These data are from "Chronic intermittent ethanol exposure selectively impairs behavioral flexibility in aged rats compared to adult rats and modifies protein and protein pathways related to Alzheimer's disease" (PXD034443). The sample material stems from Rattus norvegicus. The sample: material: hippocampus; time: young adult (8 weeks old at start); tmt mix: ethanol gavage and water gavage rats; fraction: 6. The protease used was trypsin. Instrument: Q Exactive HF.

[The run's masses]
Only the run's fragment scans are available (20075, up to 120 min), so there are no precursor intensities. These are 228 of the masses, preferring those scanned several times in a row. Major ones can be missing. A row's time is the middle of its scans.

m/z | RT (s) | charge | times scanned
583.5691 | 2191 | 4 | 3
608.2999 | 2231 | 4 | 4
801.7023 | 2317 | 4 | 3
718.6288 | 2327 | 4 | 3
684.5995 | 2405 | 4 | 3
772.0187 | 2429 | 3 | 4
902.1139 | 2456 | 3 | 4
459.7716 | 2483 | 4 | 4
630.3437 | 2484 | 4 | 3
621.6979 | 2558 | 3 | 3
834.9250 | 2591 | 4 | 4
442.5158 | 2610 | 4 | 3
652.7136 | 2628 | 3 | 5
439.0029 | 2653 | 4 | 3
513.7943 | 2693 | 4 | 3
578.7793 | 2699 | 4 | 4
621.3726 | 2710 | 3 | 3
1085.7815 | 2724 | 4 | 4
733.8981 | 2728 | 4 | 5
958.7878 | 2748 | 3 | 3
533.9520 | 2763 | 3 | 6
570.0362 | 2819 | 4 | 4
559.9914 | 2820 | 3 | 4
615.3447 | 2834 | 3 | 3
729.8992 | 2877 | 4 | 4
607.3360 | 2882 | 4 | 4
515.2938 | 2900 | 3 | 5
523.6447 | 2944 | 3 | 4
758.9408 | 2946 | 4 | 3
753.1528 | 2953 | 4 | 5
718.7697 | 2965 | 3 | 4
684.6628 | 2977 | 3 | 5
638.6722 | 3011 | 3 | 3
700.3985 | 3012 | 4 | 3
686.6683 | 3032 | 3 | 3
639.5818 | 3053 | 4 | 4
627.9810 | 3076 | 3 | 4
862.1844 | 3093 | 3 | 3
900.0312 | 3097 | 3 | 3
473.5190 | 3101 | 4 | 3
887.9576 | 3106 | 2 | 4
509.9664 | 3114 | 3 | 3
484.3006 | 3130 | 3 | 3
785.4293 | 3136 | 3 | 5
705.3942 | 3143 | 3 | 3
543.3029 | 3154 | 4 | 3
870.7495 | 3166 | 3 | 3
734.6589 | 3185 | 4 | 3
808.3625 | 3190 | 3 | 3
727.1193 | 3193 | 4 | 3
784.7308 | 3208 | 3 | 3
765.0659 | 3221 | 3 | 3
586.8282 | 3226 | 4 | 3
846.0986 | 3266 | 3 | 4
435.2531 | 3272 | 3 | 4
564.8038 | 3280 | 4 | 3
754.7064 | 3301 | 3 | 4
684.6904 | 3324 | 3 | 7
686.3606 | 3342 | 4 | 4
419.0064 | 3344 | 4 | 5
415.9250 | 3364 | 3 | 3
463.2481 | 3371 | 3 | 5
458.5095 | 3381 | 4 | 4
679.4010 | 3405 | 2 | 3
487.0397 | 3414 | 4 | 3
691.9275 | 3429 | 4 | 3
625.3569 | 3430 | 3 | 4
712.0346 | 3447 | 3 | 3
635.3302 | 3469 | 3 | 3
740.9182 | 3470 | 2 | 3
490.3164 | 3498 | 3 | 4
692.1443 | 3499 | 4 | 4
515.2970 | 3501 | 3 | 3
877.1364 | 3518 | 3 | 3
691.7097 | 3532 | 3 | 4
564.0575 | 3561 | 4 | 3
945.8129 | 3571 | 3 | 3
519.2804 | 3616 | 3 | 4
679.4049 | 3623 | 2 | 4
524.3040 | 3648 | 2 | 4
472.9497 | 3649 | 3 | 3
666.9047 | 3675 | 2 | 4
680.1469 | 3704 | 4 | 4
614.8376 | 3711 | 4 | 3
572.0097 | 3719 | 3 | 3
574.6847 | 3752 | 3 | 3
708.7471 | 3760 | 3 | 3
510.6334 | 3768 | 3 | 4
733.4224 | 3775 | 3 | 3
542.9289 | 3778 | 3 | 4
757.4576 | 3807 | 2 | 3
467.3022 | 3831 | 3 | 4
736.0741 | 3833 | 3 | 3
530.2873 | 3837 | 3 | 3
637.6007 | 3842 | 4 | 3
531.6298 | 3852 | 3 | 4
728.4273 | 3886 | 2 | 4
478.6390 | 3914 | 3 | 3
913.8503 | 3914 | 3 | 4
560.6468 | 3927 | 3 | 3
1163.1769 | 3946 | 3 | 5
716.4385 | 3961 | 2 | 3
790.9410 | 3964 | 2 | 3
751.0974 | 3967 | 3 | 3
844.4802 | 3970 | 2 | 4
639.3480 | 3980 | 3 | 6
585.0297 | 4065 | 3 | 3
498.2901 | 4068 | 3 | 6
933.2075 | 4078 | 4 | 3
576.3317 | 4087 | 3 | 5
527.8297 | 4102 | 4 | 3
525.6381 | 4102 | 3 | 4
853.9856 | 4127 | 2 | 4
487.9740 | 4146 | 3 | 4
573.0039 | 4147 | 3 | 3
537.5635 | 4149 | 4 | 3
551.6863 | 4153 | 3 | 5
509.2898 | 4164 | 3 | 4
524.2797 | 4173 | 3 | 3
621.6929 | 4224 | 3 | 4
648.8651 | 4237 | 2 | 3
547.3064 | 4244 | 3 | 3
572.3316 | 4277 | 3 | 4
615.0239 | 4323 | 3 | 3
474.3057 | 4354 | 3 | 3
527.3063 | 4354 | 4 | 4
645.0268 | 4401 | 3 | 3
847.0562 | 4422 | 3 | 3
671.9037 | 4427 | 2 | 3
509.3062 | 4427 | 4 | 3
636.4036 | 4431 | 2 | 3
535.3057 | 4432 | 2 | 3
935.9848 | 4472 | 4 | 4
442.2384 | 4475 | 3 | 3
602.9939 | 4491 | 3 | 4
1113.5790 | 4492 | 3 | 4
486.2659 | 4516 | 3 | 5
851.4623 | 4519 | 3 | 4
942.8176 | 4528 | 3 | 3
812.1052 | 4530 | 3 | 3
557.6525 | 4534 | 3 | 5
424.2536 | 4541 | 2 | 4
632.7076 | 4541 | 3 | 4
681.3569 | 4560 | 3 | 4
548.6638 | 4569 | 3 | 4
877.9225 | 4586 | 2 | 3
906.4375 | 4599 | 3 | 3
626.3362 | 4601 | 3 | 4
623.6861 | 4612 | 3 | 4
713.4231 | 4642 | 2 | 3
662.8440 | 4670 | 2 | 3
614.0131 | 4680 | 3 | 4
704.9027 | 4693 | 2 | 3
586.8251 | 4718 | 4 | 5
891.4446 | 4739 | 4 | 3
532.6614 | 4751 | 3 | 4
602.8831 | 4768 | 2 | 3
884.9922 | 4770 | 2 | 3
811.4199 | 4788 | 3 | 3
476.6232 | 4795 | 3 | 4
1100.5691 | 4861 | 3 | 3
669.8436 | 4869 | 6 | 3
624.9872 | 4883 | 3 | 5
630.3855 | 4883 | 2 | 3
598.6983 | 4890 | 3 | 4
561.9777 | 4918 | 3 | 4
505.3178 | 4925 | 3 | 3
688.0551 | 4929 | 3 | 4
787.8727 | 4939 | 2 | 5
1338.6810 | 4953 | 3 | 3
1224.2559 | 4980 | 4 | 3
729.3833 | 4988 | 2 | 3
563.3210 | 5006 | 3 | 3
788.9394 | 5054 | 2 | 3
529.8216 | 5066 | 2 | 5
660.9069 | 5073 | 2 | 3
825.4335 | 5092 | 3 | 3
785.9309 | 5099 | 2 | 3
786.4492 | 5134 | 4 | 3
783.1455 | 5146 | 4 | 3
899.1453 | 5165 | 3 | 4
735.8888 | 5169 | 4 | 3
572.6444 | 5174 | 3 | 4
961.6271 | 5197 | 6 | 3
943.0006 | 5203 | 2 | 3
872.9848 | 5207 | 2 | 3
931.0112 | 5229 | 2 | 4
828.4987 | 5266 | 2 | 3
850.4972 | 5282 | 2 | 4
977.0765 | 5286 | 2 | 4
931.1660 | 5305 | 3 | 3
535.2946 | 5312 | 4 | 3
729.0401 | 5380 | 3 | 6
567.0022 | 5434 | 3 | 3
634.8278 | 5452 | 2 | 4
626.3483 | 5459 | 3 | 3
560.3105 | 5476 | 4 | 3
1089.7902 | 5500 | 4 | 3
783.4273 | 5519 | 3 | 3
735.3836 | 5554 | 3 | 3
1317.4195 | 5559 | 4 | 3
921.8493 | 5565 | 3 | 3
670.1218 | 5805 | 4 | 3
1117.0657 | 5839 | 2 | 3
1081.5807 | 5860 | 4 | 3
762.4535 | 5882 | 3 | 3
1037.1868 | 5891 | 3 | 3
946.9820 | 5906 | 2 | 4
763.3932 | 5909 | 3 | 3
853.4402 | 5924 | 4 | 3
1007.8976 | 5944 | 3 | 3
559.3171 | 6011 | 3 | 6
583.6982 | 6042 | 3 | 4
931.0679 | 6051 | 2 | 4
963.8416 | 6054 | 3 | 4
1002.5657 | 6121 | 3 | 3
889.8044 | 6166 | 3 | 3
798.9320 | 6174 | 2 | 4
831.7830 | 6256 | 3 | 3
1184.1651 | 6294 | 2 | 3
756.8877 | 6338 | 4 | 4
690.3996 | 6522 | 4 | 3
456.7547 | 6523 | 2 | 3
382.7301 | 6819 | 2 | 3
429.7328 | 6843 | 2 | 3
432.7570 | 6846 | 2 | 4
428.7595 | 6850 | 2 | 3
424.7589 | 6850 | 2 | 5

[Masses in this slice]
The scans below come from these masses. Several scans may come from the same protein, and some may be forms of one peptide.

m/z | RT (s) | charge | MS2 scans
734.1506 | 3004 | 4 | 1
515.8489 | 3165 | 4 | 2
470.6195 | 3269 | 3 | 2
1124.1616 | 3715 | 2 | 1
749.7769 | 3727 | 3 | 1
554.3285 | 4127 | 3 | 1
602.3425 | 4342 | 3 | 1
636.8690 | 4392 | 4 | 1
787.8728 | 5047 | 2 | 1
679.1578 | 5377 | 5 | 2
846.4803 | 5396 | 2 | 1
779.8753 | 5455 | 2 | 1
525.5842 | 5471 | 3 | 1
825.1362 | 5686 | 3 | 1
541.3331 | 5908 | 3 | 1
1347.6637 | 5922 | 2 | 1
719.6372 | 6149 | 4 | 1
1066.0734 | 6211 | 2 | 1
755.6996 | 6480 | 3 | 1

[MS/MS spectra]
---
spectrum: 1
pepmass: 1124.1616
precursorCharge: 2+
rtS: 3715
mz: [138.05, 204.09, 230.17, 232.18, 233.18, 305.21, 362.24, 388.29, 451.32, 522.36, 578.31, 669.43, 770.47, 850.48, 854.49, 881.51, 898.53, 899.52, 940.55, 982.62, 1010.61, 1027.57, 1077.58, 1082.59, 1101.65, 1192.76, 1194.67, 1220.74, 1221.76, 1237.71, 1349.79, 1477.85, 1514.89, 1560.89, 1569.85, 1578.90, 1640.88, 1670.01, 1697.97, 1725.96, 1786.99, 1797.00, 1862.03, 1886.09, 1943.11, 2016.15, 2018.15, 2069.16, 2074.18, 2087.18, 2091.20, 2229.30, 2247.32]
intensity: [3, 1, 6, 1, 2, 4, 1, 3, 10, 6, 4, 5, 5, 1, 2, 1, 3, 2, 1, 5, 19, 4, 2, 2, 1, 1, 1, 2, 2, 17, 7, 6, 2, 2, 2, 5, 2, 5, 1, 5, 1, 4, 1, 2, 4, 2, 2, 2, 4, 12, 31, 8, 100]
Suggested sequence: [+304.2071]-GSEK[+304.2071]PLEQTFAK[+304.2071]
Confidence: very strong
Alternatives: none in contention
From: Phosphatidylinositol-3-phosphatase SAC1 (Sacm1l, Q9ES21)
Peak assignments: whole tag 305.21; b1+ 362.24; y1+ 451.32; y2+ 522.36; b3+ 578.31; y3+ 669.43; y4+ 770.47; y5-NH3+ 881.51; y5+ 898.53; a4+ 982.62; b4+ 1010.61; y6+ 1027.57; a6+ 1192.76; b6+ 1220.74; y8+ 1237.71; b7+ 1349.79; b8+ 1477.85; b9-H2O+ 1560.89; b9+ 1578.90; y9+ 1670.01; a10+ 1697.97; b10+ 1725.96; b11+ 1797.00; y11+ 1886.09; precursor+ 2247.32

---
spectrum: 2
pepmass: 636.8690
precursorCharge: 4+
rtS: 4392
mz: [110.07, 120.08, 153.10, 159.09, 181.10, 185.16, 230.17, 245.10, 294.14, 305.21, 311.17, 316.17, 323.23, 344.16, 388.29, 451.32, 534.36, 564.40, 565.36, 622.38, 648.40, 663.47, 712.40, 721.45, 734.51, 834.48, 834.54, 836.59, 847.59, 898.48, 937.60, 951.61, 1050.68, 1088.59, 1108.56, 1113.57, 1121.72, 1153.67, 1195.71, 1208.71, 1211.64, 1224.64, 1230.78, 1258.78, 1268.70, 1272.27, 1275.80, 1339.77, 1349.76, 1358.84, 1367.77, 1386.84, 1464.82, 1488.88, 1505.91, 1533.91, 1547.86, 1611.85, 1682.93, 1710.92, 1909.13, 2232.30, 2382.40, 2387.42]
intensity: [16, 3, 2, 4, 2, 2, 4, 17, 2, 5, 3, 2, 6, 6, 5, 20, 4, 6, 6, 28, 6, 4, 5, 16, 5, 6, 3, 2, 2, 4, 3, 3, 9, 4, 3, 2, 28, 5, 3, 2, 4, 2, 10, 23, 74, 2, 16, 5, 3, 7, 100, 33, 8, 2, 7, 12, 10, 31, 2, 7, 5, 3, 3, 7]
Suggested sequence: [+304.2071]-VK[+304.2071]DSDDVPM[+15.9949]VLVGNK[+304.2071]
Confidence: very strong
Alternatives: none in contention
From: GTPase HRas (Hras, P20171) (or a close relative)
Peak assignments: internal PM[+15.9949] 245.10; whole tag 305.21; internal VPM[+15.9949] 344.16; y1+ 451.32; y2+ 565.36; y3+ 622.38; y4+ 721.45; y5+ 834.54; b2+ 836.59; b3+ 951.61; b5+ 1153.67; b6+ 1268.70; a7+ 1339.77; b7-H2O+ 1349.76; b7+ 1367.77; b8+ 1464.82; b9-CH4SO+ 1547.86; b9+ 1611.85; a10+ 1682.93; b10+ 1710.92

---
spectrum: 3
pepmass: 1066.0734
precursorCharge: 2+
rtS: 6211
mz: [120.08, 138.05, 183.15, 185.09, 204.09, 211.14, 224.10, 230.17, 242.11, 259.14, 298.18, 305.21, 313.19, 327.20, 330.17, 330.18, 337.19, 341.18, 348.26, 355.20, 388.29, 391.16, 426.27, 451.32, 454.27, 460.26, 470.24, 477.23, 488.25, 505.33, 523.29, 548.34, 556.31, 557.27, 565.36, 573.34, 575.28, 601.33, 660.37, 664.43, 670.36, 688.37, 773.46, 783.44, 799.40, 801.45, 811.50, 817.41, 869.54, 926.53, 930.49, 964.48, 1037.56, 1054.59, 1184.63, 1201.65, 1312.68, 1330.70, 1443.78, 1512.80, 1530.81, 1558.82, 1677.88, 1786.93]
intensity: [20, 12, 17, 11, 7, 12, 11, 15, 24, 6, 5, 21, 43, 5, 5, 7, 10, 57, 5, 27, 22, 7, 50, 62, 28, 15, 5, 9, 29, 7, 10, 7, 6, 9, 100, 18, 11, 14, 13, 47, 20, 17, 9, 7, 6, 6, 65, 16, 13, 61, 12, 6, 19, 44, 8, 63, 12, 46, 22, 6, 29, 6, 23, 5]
Suggested sequence: LPSGVFSLEFQDFVNK[+304.2071]
Confidence: very strong
Alternatives: none in contention
From: Dual specificity mitogen-activated protein kinase kinase 1 (Map2k1, Q01986)
Peak assignments: imm(F) 120.08; a2+ 183.15; internal PS 185.09; b2+ 211.14; internal PSG-H2O 224.10; internal PSG 242.11; b3+ 298.18; whole tag 305.21; a4+ 327.20; internal SLE 330.17; b4-H2O+ 337.19; internal PSGV 341.18; b4+ 355.20; internal FQD 391.16; a5+ 426.27; y1+ 451.32; b5+ 454.27; internal FSLE 477.23; internal PSGVF 488.25; y2-NH3+ 548.34; y2+ 565.36; a6+ 573.34; internal PSGVFS 575.28; b6+ 601.33; a7+ 660.37; y3+ 664.43; b7-H2O+ 670.36; b7+ 688.37; a8+ 773.46; b8-H2O+ 783.44; b8+ 801.45; y4+ 811.50; y5+ 926.53; b9+ 930.49; y6-NH3+ 1037.56; y6+ 1054.59; y7-NH3+ 1184.63; y7+ 1201.65; y8-H2O+ 1312.68; y8+ 1330.70; y9+ 1443.78; y10-H2O+ 1512.80; y10+ 1530.81; y11+ 1677.88

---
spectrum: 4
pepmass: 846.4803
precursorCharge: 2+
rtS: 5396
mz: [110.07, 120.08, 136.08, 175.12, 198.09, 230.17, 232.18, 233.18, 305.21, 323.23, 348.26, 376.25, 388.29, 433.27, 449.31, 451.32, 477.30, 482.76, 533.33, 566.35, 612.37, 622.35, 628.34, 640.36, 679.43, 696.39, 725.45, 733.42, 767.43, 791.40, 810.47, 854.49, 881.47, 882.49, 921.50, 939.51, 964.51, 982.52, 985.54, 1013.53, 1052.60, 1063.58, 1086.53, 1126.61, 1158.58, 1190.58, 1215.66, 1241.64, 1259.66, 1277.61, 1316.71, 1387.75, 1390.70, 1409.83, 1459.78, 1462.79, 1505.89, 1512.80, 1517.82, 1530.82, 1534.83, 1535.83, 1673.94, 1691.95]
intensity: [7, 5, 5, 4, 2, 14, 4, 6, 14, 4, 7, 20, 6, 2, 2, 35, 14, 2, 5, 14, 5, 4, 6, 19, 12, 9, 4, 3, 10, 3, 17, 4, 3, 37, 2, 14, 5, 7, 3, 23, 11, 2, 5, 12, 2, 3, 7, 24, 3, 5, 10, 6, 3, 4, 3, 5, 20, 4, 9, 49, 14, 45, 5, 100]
Suggested sequence: [+304.2071]-ATYLEMLDK[+304.2071]
Confidence: very strong
Alternatives: none in contention
From: Protein MON2 homolog (Mon2, D3ZCG3)
Peak assignments: imm(Y) 136.08; whole tag 305.21; a1+ 348.26; b1+ 376.25; a2+ 449.31; y1+ 451.32; b2+ 477.30; y2+ 566.35; a3+ 612.37; b3-H2O+ 622.35; b3+ 640.36; y3+ 679.43; y4+ 810.47; a5+ 854.49; b5+ 882.49; y5-H2O+ 921.50; y5+ 939.51; a6+ 985.54; b6+ 1013.53; y6+ 1052.60; b7+ 1126.61; y7+ 1215.66; b8+ 1241.64; y8+ 1316.71; precursor+ 1691.95

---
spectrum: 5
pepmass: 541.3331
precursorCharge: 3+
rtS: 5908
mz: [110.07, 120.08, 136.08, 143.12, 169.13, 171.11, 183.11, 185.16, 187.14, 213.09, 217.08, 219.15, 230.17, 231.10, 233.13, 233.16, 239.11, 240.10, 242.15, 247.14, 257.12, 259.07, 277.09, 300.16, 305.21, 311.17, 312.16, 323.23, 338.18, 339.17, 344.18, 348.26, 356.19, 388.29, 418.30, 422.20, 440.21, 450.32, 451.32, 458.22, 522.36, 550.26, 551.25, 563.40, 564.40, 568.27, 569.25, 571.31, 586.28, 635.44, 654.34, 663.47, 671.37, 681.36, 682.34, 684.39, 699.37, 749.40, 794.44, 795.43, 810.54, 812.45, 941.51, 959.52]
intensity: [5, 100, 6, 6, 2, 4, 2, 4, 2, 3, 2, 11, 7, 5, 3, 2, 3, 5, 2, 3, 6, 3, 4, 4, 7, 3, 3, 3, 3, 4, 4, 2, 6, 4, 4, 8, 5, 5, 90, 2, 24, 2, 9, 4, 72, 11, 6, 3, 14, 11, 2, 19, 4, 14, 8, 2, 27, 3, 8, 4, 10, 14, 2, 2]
Suggested sequence: QQVTEIIFVLK[+304.2071]
Confidence: very strong
Alternatives: none in contention
From: Protein MON2 homolog (Mon2, D3ZCG3)
Peak assignments: imm(F) 120.08; internal TE-H2O 213.09; internal FV-CO 219.15; internal TE 231.10; b2-H2O+ 239.11; b2-NH3+ 240.10; internal FV 247.14; b2+ 257.12; whole tag 305.21; b3-H2O+ 338.18; b3-NH3+ 339.17; internal TEI 344.18; b3+ 356.19; b4-NH3+ 440.21; y1+ 451.32; internal QVTE 458.22; y2+ 564.40; b5-H2O+ 568.27; b5-NH3+ 569.25; b5+ 586.28; y3+ 663.47; a6+ 671.37; b6-H2O+ 681.36; b6-NH3+ 682.34; b6+ 699.37; b7-H2O+ 794.44; b7-NH3+ 795.43; y4+ 810.54; b7+ 812.45; b8-H2O+ 941.51; b8+ 959.52

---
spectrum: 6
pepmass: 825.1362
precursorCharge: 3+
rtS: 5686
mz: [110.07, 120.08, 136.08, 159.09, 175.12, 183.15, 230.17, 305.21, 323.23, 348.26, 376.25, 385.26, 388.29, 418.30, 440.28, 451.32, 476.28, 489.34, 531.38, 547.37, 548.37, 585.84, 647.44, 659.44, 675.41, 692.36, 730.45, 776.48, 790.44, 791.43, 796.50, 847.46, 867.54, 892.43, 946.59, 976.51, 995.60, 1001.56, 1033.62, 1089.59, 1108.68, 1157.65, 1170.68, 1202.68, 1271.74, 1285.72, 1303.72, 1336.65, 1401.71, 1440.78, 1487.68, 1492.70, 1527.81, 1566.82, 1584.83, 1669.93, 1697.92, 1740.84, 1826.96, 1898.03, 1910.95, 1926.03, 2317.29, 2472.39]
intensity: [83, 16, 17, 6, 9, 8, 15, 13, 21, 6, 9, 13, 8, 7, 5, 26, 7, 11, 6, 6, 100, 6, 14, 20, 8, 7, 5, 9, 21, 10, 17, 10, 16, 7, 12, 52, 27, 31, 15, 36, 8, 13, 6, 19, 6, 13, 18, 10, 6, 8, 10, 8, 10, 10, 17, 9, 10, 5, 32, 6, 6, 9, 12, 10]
Suggested sequence: unidentified

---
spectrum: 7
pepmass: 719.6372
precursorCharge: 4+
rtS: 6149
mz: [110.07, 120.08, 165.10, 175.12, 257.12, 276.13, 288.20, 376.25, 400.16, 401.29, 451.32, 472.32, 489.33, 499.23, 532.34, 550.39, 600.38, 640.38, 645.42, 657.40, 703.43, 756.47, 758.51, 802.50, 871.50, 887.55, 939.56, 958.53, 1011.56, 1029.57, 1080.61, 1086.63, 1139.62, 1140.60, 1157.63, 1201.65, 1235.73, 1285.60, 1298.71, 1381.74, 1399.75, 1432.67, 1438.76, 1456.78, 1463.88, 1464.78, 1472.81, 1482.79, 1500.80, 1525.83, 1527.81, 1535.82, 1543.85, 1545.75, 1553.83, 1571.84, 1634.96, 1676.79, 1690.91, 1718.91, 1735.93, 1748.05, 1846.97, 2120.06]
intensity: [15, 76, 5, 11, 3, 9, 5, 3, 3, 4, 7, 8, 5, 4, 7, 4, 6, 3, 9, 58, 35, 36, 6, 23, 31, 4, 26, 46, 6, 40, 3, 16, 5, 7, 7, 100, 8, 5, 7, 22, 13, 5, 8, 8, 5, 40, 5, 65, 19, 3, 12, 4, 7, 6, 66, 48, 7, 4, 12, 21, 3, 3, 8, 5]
Suggested sequence: [+304.2071]-AIVDVHFDPTTAFQASDVGQALLR
Confidence: very strong
Alternatives: none in contention
From: Agrin (Agrn, A0ABK0LCI1)
Peak assignments: imm(H) 110.07; imm(F) 120.08; y1+ 175.12; internal GQA 257.12; internal FQ 276.13; y2+ 288.20; b1+ 376.25; internal HFD 400.16; y3+ 401.29; y4+ 472.32; b2+ 489.33; internal DVHF 499.23; y5+ 600.38; y6-NH3+ 640.38; y6+ 657.40; b4+ 703.43; y7+ 756.47; b5+ 802.50; y8+ 871.50; b6+ 939.56; y9+ 958.53; y10-H2O+ 1011.56; y10+ 1029.57; b7+ 1086.63; y11-H2O+ 1139.62; y11-NH3+ 1140.60; y11+ 1157.63; b8+ 1201.65; b9+ 1298.71; b10-H2O+ 1381.74; b10+ 1399.75; a11+ 1472.81; b11-H2O+ 1482.79; b11+ 1500.80; a12+ 1543.85; b12-H2O+ 1553.83; b12+ 1571.84; a13+ 1690.91; b13+ 1718.91; b14+ 1846.97; b17+ 2120.06

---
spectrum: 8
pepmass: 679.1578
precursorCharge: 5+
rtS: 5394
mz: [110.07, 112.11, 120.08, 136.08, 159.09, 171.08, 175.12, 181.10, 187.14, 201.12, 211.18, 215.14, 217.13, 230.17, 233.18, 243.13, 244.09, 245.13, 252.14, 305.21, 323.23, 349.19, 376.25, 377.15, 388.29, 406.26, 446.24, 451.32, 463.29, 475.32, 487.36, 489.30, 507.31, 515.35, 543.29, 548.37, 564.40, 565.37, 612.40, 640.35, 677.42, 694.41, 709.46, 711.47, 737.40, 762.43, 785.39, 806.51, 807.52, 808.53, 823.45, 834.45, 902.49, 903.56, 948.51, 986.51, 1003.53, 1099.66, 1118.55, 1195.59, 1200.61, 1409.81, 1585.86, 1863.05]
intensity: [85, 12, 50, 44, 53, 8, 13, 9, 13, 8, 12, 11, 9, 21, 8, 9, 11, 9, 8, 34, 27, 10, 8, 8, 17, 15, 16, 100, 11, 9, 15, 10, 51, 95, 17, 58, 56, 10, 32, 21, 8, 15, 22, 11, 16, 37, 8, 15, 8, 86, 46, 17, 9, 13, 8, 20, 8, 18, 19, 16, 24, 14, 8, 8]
Suggested sequence: [+304.2071]-TTPTGWTLDQC[+57.0215]IQTGVDNPGHPFIK[+304.2071]
Confidence: strong
Alternatives: none in contention
From: Creatine kinase U-type, mitochondrial (Ckmt1, P25809)
Peak assignments: imm(H) 110.07; imm(F) 120.08; imm(W) 159.09; internal TL-CO 187.14; internal TL 215.14; internal PF-CO 217.13; internal DQ 244.09; internal PF 245.13; whole tag 305.21; b1+ 406.26; y1+ 451.32; b2-H2O+ 489.30; b2+ 507.31; y2+ 564.40; y3+ 711.47; b5+ 762.43; y4+ 808.53; b6+ 948.51; y7+ 1099.66; y12+ 1585.86

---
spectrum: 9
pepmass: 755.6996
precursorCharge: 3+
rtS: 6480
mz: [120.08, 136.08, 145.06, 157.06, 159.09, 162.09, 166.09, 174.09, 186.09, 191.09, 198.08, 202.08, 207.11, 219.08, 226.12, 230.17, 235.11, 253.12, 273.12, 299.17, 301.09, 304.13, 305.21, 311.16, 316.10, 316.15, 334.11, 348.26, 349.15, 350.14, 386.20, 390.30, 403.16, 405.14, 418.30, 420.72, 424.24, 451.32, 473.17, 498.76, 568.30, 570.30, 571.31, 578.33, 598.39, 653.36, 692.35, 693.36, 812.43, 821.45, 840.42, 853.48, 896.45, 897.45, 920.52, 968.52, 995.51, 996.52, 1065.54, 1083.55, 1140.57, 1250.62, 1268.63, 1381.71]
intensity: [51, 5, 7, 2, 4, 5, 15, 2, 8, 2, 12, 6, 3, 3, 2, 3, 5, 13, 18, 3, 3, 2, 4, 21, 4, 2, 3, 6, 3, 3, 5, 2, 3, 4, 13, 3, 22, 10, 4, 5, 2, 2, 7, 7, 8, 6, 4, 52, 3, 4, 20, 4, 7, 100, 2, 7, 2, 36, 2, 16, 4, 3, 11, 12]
Suggested sequence: [+304.2071]-LC[+57.0215]DFGVSGQLIDSMANSF
Confidence: very strong
Alternatives: none in contention
From: Dual specificity mitogen-activated protein kinase kinase 1 (Map2k1, Q01986) (or a close relative)
Peak assignments: imm(F) 120.08; internal SG 145.06; y1+ 166.09; internal NS-CO 174.09; internal GQ 186.09; internal SM-CO 191.09; internal NS 202.08; internal SM 219.08; y2-H2O+ 235.11; y2+ 253.12; internal SGQ 273.12; internal GQL 299.17; whole tag 305.21; internal DSM-H2O 316.10; internal IDS 316.15; internal DSM 334.11; y3-H2O+ 349.15; y3-NH3+ 350.14; internal SGQL 386.20; a1+ 390.30; internal DSMA 405.14; b1+ 418.30; b2+ 578.33; b3+ 693.36; a4+ 812.43; b4+ 840.42; b5+ 897.45; a6+ 968.52; b6+ 996.52; b7-H2O+ 1065.54; b7+ 1083.55; b8+ 1140.57; b9-H2O+ 1250.62; b9+ 1268.63; b10+ 1381.71

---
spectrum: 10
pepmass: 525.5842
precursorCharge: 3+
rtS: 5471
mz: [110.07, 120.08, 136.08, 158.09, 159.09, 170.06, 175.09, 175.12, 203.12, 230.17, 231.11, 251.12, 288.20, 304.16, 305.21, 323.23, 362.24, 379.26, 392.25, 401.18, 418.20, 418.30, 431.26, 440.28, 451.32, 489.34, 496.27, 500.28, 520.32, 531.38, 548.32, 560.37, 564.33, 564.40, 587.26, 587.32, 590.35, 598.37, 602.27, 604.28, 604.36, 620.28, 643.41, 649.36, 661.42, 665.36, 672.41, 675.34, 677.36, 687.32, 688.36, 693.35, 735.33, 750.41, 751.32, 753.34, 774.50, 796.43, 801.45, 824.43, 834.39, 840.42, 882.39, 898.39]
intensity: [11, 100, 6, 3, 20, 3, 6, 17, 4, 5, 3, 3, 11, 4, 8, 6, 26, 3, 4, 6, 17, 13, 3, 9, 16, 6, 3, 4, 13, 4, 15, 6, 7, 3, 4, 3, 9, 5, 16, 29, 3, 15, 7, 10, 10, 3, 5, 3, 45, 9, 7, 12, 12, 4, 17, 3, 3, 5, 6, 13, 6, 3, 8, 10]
Suggested sequence: [+304.2071]-GWEFM[+15.9949]WNER
Confidence: very strong
Alternatives: none in contention
From: Creatine kinase U-type, mitochondrial (Ckmt1, P25809) (or a close relative)
Peak assignments: imm(F) 120.08; y1-NH3+ 158.09; imm(W) 159.09; y1+ 175.12; y2+ 304.16; whole tag 305.21; b1+ 362.24; y3-NH3+ 401.18; y3+ 418.20; a2+ 520.32; b2+ 548.32; y4-NH3+ 587.26; y4+ 604.28; a3+ 649.36; b3+ 677.36; y5-CH4SO+ 687.32; y5+ 751.32; a4+ 796.43; b4+ 824.43; y6-CH4SO+ 834.39; y6+ 898.39

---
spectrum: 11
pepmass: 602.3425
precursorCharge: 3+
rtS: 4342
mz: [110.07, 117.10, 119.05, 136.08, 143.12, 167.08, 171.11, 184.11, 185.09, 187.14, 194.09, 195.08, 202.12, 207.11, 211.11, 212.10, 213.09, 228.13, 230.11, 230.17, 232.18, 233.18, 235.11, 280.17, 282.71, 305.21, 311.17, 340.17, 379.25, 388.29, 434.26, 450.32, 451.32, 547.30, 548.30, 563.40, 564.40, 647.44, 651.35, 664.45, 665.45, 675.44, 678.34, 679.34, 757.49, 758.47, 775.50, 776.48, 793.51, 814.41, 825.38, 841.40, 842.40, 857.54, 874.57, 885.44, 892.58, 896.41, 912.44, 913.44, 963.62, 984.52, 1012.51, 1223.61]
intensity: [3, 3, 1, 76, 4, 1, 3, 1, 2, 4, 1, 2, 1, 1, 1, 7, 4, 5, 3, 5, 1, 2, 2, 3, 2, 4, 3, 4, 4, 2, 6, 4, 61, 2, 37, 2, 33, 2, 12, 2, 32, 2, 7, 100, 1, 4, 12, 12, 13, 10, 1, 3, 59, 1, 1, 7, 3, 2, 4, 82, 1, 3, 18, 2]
Suggested sequence: [+304.2071]-ENMYAVQTLK[+304.2071]
Confidence: very strong
Alternatives: none in contention
From: Epsin-1 (Epn1, O88339)
Peak assignments: imm(Y) 136.08; internal AV-CO 143.12; internal AV 171.11; internal QT-CO 202.12; internal YA-CO 207.11; internal QT-H2O 212.10; internal VQ 228.13; internal QT 230.11; internal YA 235.11; y2++ 282.71; whole tag 305.21; b1+ 434.26; y1+ 451.32; b2+ 548.30; y2+ 564.40; y3-H2O+ 647.44; a3+ 651.35; y3+ 665.45; b3+ 679.34; y4-H2O+ 775.50; y4-NH3+ 776.48; y4+ 793.51; a4+ 814.41; b4-NH3+ 825.38; b4+ 842.40; y5-H2O+ 874.57; a5+ 885.44; y5+ 892.58; b5-NH3+ 896.41; b5+ 913.44; y6+ 963.62; a6+ 984.52; b6+ 1012.51; b8-H2O+ 1223.61

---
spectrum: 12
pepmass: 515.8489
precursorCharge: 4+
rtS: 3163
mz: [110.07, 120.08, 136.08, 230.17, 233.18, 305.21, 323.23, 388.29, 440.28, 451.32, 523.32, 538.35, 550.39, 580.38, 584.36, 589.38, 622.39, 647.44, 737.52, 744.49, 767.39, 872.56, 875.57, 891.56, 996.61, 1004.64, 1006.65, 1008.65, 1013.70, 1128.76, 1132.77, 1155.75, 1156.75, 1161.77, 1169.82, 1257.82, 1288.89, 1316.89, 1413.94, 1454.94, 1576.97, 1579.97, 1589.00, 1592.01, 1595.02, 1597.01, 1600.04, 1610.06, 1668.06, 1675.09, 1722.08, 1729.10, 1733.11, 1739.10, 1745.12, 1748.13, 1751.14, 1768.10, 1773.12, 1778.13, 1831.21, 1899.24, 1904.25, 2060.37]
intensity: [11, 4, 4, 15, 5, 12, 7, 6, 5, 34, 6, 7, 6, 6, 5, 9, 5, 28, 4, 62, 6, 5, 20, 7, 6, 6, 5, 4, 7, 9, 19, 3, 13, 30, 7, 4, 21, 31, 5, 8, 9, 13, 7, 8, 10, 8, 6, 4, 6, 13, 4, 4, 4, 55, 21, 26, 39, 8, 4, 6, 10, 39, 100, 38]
Suggested sequence: [+304.2071]-K[+304.2071]K[+304.2071]FPPVK[+304.2071]
Confidence: very strong
Alternatives: none in contention
From: Protein MON2 homolog (Mon2, D3ZCG3)
Peak assignments: imm(F) 120.08; whole tag 305.21; y1+ 451.32; y2+ 550.39; y3+ 647.44; b1+ 737.52; y4+ 744.49; y5+ 891.56; b2+ 1169.82; a3+ 1288.89; b3+ 1316.89; b4+ 1413.94; b6+ 1610.06; precursor+ 2060.37

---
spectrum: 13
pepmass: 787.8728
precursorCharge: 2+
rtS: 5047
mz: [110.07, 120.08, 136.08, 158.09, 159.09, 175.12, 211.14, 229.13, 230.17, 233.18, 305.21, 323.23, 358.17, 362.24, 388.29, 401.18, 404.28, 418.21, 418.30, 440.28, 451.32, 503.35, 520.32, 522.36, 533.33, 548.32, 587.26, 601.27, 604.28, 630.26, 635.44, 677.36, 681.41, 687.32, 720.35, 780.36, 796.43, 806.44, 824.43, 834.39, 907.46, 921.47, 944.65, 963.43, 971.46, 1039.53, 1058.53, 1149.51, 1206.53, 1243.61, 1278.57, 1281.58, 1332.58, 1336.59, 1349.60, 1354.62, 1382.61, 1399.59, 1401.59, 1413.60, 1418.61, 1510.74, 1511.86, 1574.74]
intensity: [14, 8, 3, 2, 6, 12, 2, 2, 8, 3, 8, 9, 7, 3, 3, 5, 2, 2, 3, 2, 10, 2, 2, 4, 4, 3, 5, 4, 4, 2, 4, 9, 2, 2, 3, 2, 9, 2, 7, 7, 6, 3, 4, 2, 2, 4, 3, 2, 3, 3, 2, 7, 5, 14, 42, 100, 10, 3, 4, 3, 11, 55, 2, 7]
Same neutral mass as scan 10, at another charge, but 7 min earlier. Recurring here: scan 10's b1+, b2+, b3+, b4+, y1+, y3+ and y4+.
Suggested sequence: [+304.2071]-GWEFM[+15.9949]WNER
Confidence: very strong
Alternatives: none in contention
From: Creatine kinase U-type, mitochondrial (Ckmt1, P25809) (or a close relative)
Peak assignments: imm(F) 120.08; y1-NH3+ 158.09; imm(W) 159.09; y1+ 175.12; whole tag 305.21; b1+ 362.24; y3-NH3+ 401.18; y3+ 418.21; a2+ 520.32; b2+ 548.32; y4-NH3+ 587.26; y4+ 604.28; b3+ 677.36; y5-CH4SO+ 687.32; a4+ 796.43; b4+ 824.43; y6-CH4SO+ 834.39; b5-CH4SO+ 907.46; y7-CH4SO+ 963.43; b5+ 971.46; y8-CH4SO+ 1149.51; b8-H2O+ 1382.61; precursor+ 1574.74

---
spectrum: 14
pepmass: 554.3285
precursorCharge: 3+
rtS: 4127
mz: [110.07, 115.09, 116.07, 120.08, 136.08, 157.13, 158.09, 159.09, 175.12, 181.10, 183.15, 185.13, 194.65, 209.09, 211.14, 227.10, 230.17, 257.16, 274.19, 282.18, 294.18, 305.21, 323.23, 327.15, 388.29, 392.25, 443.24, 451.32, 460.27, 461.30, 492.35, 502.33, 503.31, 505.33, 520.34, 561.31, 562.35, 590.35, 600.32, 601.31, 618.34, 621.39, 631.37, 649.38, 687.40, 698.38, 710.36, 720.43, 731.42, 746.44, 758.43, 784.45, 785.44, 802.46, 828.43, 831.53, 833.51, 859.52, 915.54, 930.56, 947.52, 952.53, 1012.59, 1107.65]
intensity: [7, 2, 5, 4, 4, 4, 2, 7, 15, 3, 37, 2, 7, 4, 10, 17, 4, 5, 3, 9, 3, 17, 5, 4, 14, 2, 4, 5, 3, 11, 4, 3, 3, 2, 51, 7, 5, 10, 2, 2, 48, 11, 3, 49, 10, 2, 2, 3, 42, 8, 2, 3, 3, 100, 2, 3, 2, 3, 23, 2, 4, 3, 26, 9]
Suggested sequence: SK[+304.2071]EPIALGTWVR
Confidence: very strong
Alternatives: none in contention
From: Agrin (Agrn, A0ABK0LCI1)
Peak assignments: internal IA-CO 157.13; y1-NH3+ 158.09; imm(W) 159.09; y1+ 175.12; internal PI-CO 183.15; internal IA 185.13; internal EP-H2O 209.09; internal PI 211.14; internal EP 227.10; y2-NH3+ 257.16; y2+ 274.19; internal PIA 282.18; whole tag 305.21; y3-NH3+ 443.24; y3+ 460.27; a2+ 492.35; b2-H2O+ 502.33; b2-NH3+ 503.31; b2+ 520.34; y4+ 561.31; internal K[+304.2071]E 562.35; y5-H2O+ 600.32; y5-NH3+ 601.31; y5+ 618.34; a3+ 621.39; b3-H2O+ 631.37; b3+ 649.38; y6+ 731.42; b4+ 746.44; y7-H2O+ 784.45; y7-NH3+ 785.44; y7+ 802.46; a5+ 831.53; b5+ 859.52; y8+ 915.54; b6+ 930.56; y9+ 1012.59

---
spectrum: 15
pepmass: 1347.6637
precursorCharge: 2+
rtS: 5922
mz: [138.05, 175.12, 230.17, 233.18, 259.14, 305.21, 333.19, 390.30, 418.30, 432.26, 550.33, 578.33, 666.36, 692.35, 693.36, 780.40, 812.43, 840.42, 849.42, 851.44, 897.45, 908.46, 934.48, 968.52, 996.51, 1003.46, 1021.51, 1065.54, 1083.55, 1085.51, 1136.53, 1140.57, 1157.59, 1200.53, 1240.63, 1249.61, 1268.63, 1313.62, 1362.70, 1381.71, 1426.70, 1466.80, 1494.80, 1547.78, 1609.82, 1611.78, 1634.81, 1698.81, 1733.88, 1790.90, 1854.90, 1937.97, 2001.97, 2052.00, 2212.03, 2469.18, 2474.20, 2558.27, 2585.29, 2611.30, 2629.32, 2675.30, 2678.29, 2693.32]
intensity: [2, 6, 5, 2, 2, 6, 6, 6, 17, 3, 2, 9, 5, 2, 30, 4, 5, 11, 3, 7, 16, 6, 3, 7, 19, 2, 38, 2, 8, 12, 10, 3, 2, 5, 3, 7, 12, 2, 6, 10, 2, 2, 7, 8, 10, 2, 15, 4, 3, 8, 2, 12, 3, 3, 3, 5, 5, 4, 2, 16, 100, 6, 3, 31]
Relative to scan 9, the neutral mass is about 429.24 Da heavier. The peaks in common include that scan's b3+, b4+, b5+, b6+, b7+, b8+, b9+ and b10+.
Suggested sequence: [+304.2071]-LC[+57.0215]DFGVSGQLIDSM[+15.9949]ANSFVGTR
Confidence: very strong
Alternatives: none in contention
From: Dual specificity mitogen-activated protein kinase kinase 1 (Map2k1, Q01986) (or a close relative)
Peak assignments: y1+ 175.12; y2-NH3+ 259.14; whole tag 305.21; y3+ 333.19; a1+ 390.30; b1+ 418.30; y4+ 432.26; a2+ 550.33; b2+ 578.33; y6+ 666.36; b3+ 693.36; y7+ 780.40; a4+ 812.43; b4+ 840.42; y8+ 851.44; b5+ 897.45; y9-CH4SO+ 934.48; a6+ 968.52; b6+ 996.51; y10-CH4SO+ 1021.51; b7-H2O+ 1065.54; b7+ 1083.55; y10+ 1085.51; y11-CH4SO+ 1136.53; b8+ 1140.57; y11+ 1200.53; a9+ 1240.63; y12-CH4SO+ 1249.61; b9+ 1268.63; y12+ 1313.62; y13-CH4SO+ 1362.70; b10+ 1381.71; y13+ 1426.70; a11+ 1466.80; b11+ 1494.80; y15-CH4SO+ 1547.78; b12+ 1609.82; y15+ 1611.78; y16-CH4SO+ 1634.81; y16+ 1698.81; y17-CH4SO+ 1733.88; y18-CH4SO+ 1790.90; y18+ 1854.90; y19-CH4SO+ 1937.97; y19+ 2001.97; b17-CH4SO+ 2052.00

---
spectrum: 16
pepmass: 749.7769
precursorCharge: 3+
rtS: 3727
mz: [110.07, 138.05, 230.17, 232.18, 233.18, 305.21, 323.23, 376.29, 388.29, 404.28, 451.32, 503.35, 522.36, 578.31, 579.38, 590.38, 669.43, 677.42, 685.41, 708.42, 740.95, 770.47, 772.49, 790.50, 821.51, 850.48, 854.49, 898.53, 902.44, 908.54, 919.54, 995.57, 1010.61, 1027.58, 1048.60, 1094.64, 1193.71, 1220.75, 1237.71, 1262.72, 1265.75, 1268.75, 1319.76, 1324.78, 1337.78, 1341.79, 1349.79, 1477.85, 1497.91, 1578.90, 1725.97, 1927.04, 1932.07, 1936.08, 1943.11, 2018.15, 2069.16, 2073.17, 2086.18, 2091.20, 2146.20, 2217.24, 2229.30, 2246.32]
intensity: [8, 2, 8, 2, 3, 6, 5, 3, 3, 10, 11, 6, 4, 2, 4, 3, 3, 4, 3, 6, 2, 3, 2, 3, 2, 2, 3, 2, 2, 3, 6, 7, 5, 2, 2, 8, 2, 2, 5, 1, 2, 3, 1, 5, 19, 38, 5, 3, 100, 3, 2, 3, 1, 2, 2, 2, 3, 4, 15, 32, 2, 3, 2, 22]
The same neutral mass as scan 1, at another charge and at about the same time. The peaks in common include that scan's b10+, y1+, y2+, y3+, y4+, y5+, y6+ and y8+.
Suggested sequence: [+304.2071]-GSEK[+304.2071]PLEQTFAK[+304.2071]
Confidence: strong
Alternatives: none in contention
From: Phosphatidylinositol-3-phosphatase SAC1 (Sacm1l, Q9ES21)
Peak assignments: whole tag 305.21; y1+ 451.32; y2+ 522.36; b3+ 578.31; y3+ 669.43; y4+ 770.47; b10-H2O++ 854.49; y5+ 898.53; b4+ 1010.61; y6+ 1027.58; b6+ 1220.75; y8+ 1237.71; b7+ 1349.79; b8+ 1477.85; b9+ 1578.90; b10+ 1725.97
Probable second peptide in the scan: [+304.2071]-VVSSIEQK[+304.2071], charge 2, m/z 749.46; its peaks: b2+ 503.35; y2+ 579.38; b3+ 590.38; b4+ 677.42; y3+ 708.42; b5+ 790.50; y4+ 821.51; y5+ 908.54; b6+ 919.54; y6+ 995.57; y7+ 1094.64

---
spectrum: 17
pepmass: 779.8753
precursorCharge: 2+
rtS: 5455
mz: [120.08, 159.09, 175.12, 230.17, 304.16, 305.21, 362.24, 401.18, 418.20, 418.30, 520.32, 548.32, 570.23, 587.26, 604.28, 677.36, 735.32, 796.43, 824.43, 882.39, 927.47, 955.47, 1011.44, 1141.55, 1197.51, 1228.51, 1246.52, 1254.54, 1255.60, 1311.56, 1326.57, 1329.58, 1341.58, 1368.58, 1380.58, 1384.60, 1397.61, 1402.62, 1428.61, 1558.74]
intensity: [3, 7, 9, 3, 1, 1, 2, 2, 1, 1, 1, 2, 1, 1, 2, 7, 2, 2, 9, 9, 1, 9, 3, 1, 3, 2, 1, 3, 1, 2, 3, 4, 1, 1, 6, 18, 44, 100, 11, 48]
Against scan 10, this peptide measures about 15.99 Da lighter. The peaks in common include scan 10's b1+, b2+, b3+, b4+, y1+, y2+, y3+ and y4+. Moved by the same mass: that scan's y5+ to 735.32, y6+ to 882.39.
Suggested sequence: [+304.2071]-GWEFMWNER
Confidence: very strong
Alternatives: none in contention
From: Creatine kinase U-type, mitochondrial (Ckmt1, P25809) (or a close relative)
Peak assignments: imm(F) 120.08; imm(W) 159.09; y1+ 175.12; y2+ 304.16; whole tag 305.21; b1+ 362.24; y3-NH3+ 401.18; y3+ 418.20; a2+ 520.32; b2+ 548.32; y4-NH3+ 587.26; y4+ 604.28; b3+ 677.36; y5+ 735.32; a4+ 796.43; b4+ 824.43; y6+ 882.39; a5+ 927.47; b5+ 955.47; y7+ 1011.44; b6+ 1141.55; y8+ 1197.51; b7+ 1255.60; precursor+ 1558.74

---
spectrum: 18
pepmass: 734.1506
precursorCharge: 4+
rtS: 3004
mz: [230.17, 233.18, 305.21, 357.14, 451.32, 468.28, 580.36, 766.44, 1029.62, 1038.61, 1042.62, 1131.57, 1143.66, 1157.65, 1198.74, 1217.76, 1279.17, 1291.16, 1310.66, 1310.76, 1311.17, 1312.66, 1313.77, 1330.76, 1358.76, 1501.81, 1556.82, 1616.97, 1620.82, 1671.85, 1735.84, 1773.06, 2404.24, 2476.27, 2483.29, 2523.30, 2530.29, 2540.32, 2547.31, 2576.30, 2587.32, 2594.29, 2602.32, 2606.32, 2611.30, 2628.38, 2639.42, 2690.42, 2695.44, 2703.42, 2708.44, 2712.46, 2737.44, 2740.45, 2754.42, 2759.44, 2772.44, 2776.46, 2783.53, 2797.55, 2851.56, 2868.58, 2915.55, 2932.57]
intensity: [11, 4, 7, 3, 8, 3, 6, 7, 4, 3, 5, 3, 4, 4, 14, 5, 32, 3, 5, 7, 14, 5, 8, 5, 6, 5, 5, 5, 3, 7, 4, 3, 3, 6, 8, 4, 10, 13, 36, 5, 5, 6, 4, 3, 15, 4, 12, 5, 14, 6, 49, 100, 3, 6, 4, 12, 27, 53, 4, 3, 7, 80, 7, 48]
Suggested sequence: [+304.2071]-YK[+304.2071]ENSQM[+15.9949]DDK[+304.2071]WEK[+304.2071]
Confidence: strong
Alternatives: none in contention
From: Vacuolar protein sorting-associated protein 35 (Vps35, A0A8I6AI89)
Peak assignments: whole tag 305.21; y1+ 451.32; b1+ 468.28; y2+ 580.36; y3+ 766.44; b3+ 1029.62; b4+ 1143.66; y4+ 1198.74; y5+ 1313.77; a6+ 1330.76; b6+ 1358.76; b8-CH4SO+ 1556.82; b8+ 1620.82; b9-CH4SO+ 1671.85; b9+ 1735.84

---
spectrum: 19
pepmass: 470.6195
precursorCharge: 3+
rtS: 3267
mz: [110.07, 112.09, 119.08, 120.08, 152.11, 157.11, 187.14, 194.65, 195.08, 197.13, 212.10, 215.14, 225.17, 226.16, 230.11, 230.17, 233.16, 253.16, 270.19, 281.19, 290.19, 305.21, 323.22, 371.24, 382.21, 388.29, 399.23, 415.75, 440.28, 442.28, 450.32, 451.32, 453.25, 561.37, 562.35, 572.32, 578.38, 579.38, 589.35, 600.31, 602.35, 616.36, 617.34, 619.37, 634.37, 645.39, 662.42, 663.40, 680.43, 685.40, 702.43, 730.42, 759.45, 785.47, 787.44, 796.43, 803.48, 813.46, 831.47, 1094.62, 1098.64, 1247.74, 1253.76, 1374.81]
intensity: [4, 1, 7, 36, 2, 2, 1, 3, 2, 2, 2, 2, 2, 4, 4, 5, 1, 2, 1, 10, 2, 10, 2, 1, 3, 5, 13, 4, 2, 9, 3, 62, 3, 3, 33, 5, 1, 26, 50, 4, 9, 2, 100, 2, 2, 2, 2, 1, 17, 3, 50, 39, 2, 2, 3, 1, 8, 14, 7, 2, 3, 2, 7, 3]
Suggested sequence: RLEAFLTQK[+304.2071]
Confidence: very strong
Alternatives: none in contention
From: Dual specificity mitogen-activated protein kinase kinase 1 (Map2k1, Q01986) (or a close relative)
Peak assignments: imm(R-NH3) 112.09; imm(F) 120.08; internal LT-CO 187.14; internal LT-H2O 197.13; internal TQ-H2O 212.10; internal LT 215.14; y1++ 226.16; internal TQ 230.11; b2-NH3+ 253.16; b2+ 270.19; y2++ 290.19; whole tag 305.21; a3+ 371.24; b3-NH3+ 382.21; b3+ 399.23; y1+ 451.32; b4-NH3+ 453.25; y2-H2O+ 561.37; y2-NH3+ 562.35; y2+ 579.38; a5+ 589.35; b5-NH3+ 600.31; b5+ 617.34; y3-H2O+ 662.42; y3-NH3+ 663.40; y3+ 680.43; a6+ 702.43; b6+ 730.42; a7+ 803.48; b7-H2O+ 813.46; b7+ 831.47

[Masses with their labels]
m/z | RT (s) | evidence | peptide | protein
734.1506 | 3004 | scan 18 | [+304.2071]-YK[+304.2071]ENSQM[+15.9949]DDK[+304.2071]WEK[+304.2071] | Vps35
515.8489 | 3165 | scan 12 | [+304.2071]-K[+304.2071]K[+304.2071]FPPVK[+304.2071] | Mon2
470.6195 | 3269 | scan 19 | RLEAFLTQK[+304.2071] | Map2k1 (or a close relative)
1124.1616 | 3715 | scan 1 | [+304.2071]-GSEK[+304.2071]PLEQTFAK[+304.2071] | Sacm1l
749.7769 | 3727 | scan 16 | [+304.2071]-GSEK[+304.2071]PLEQTFAK[+304.2071] | Sacm1l
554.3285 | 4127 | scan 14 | SK[+304.2071]EPIALGTWVR | Agrn
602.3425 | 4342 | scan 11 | [+304.2071]-ENMYAVQTLK[+304.2071] | Epn1
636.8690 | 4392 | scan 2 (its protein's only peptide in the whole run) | [+304.2071]-VK[+304.2071]DSDDVPM[+15.9949]VLVGNK[+304.2071] | Hras (or a close relative) (rests on one peptide)
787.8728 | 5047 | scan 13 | [+304.2071]-GWEFM[+15.9949]WNER | Ckmt1 (or a close relative)
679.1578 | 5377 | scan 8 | [+304.2071]-TTPTGWTLDQC[+57.0215]IQTGVDNPGHPFIK[+304.2071] | Ckmt1
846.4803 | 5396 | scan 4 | [+304.2071]-ATYLEMLDK[+304.2071] | Mon2
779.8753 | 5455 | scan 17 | [+304.2071]-GWEFMWNER | Ckmt1 (or a close relative)
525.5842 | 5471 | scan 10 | [+304.2071]-GWEFM[+15.9949]WNER | Ckmt1 (or a close relative)
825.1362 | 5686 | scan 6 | not assigned | -
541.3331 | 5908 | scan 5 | QQVTEIIFVLK[+304.2071] | Mon2
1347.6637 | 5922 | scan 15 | [+304.2071]-LC[+57.0215]DFGVSGQLIDSM[+15.9949]ANSFVGTR | Map2k1 (or a close relative)
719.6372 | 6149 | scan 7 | [+304.2071]-AIVDVHFDPTTAFQASDVGQALLR | Agrn
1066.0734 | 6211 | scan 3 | LPSGVFSLEFQDFVNK[+304.2071] | Map2k1
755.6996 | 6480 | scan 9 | [+304.2071]-LC[+57.0215]DFGVSGQLIDSMANSF | Map2k1 (or a close relative)

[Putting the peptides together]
- Scans 3, 9, 15 and 19: 4 peptides of Dual specificity mitogen-activated protein kinase kinase 1 (Map2k1, Q01986). These scans cover residues 49-57, 206-227 and 325-340 of its 393 residues. 3 of the peptides could also come from a close relative.
- Scans 4, 5 and 12: 3 peptides of Protein MON2 homolog (Mon2, D3ZCG3). These scans cover residues 30-36, 464-472 and 1635-1645 of its 1715 residues.
- Scans 7 and 14: 2 peptides of Agrin (Agrn, A0ABK0LCI1). These scans cover residues 1108-1131 and 1619-1630 of its 1949 residues.
- Scans 8, 10, 13 and 17: 2 peptides of Creatine kinase U-type, mitochondrial (Ckmt1, P25809). These scans cover residues 80-104 and 302-310 of its 418 residues. 1 of the peptides could also come from a close relative.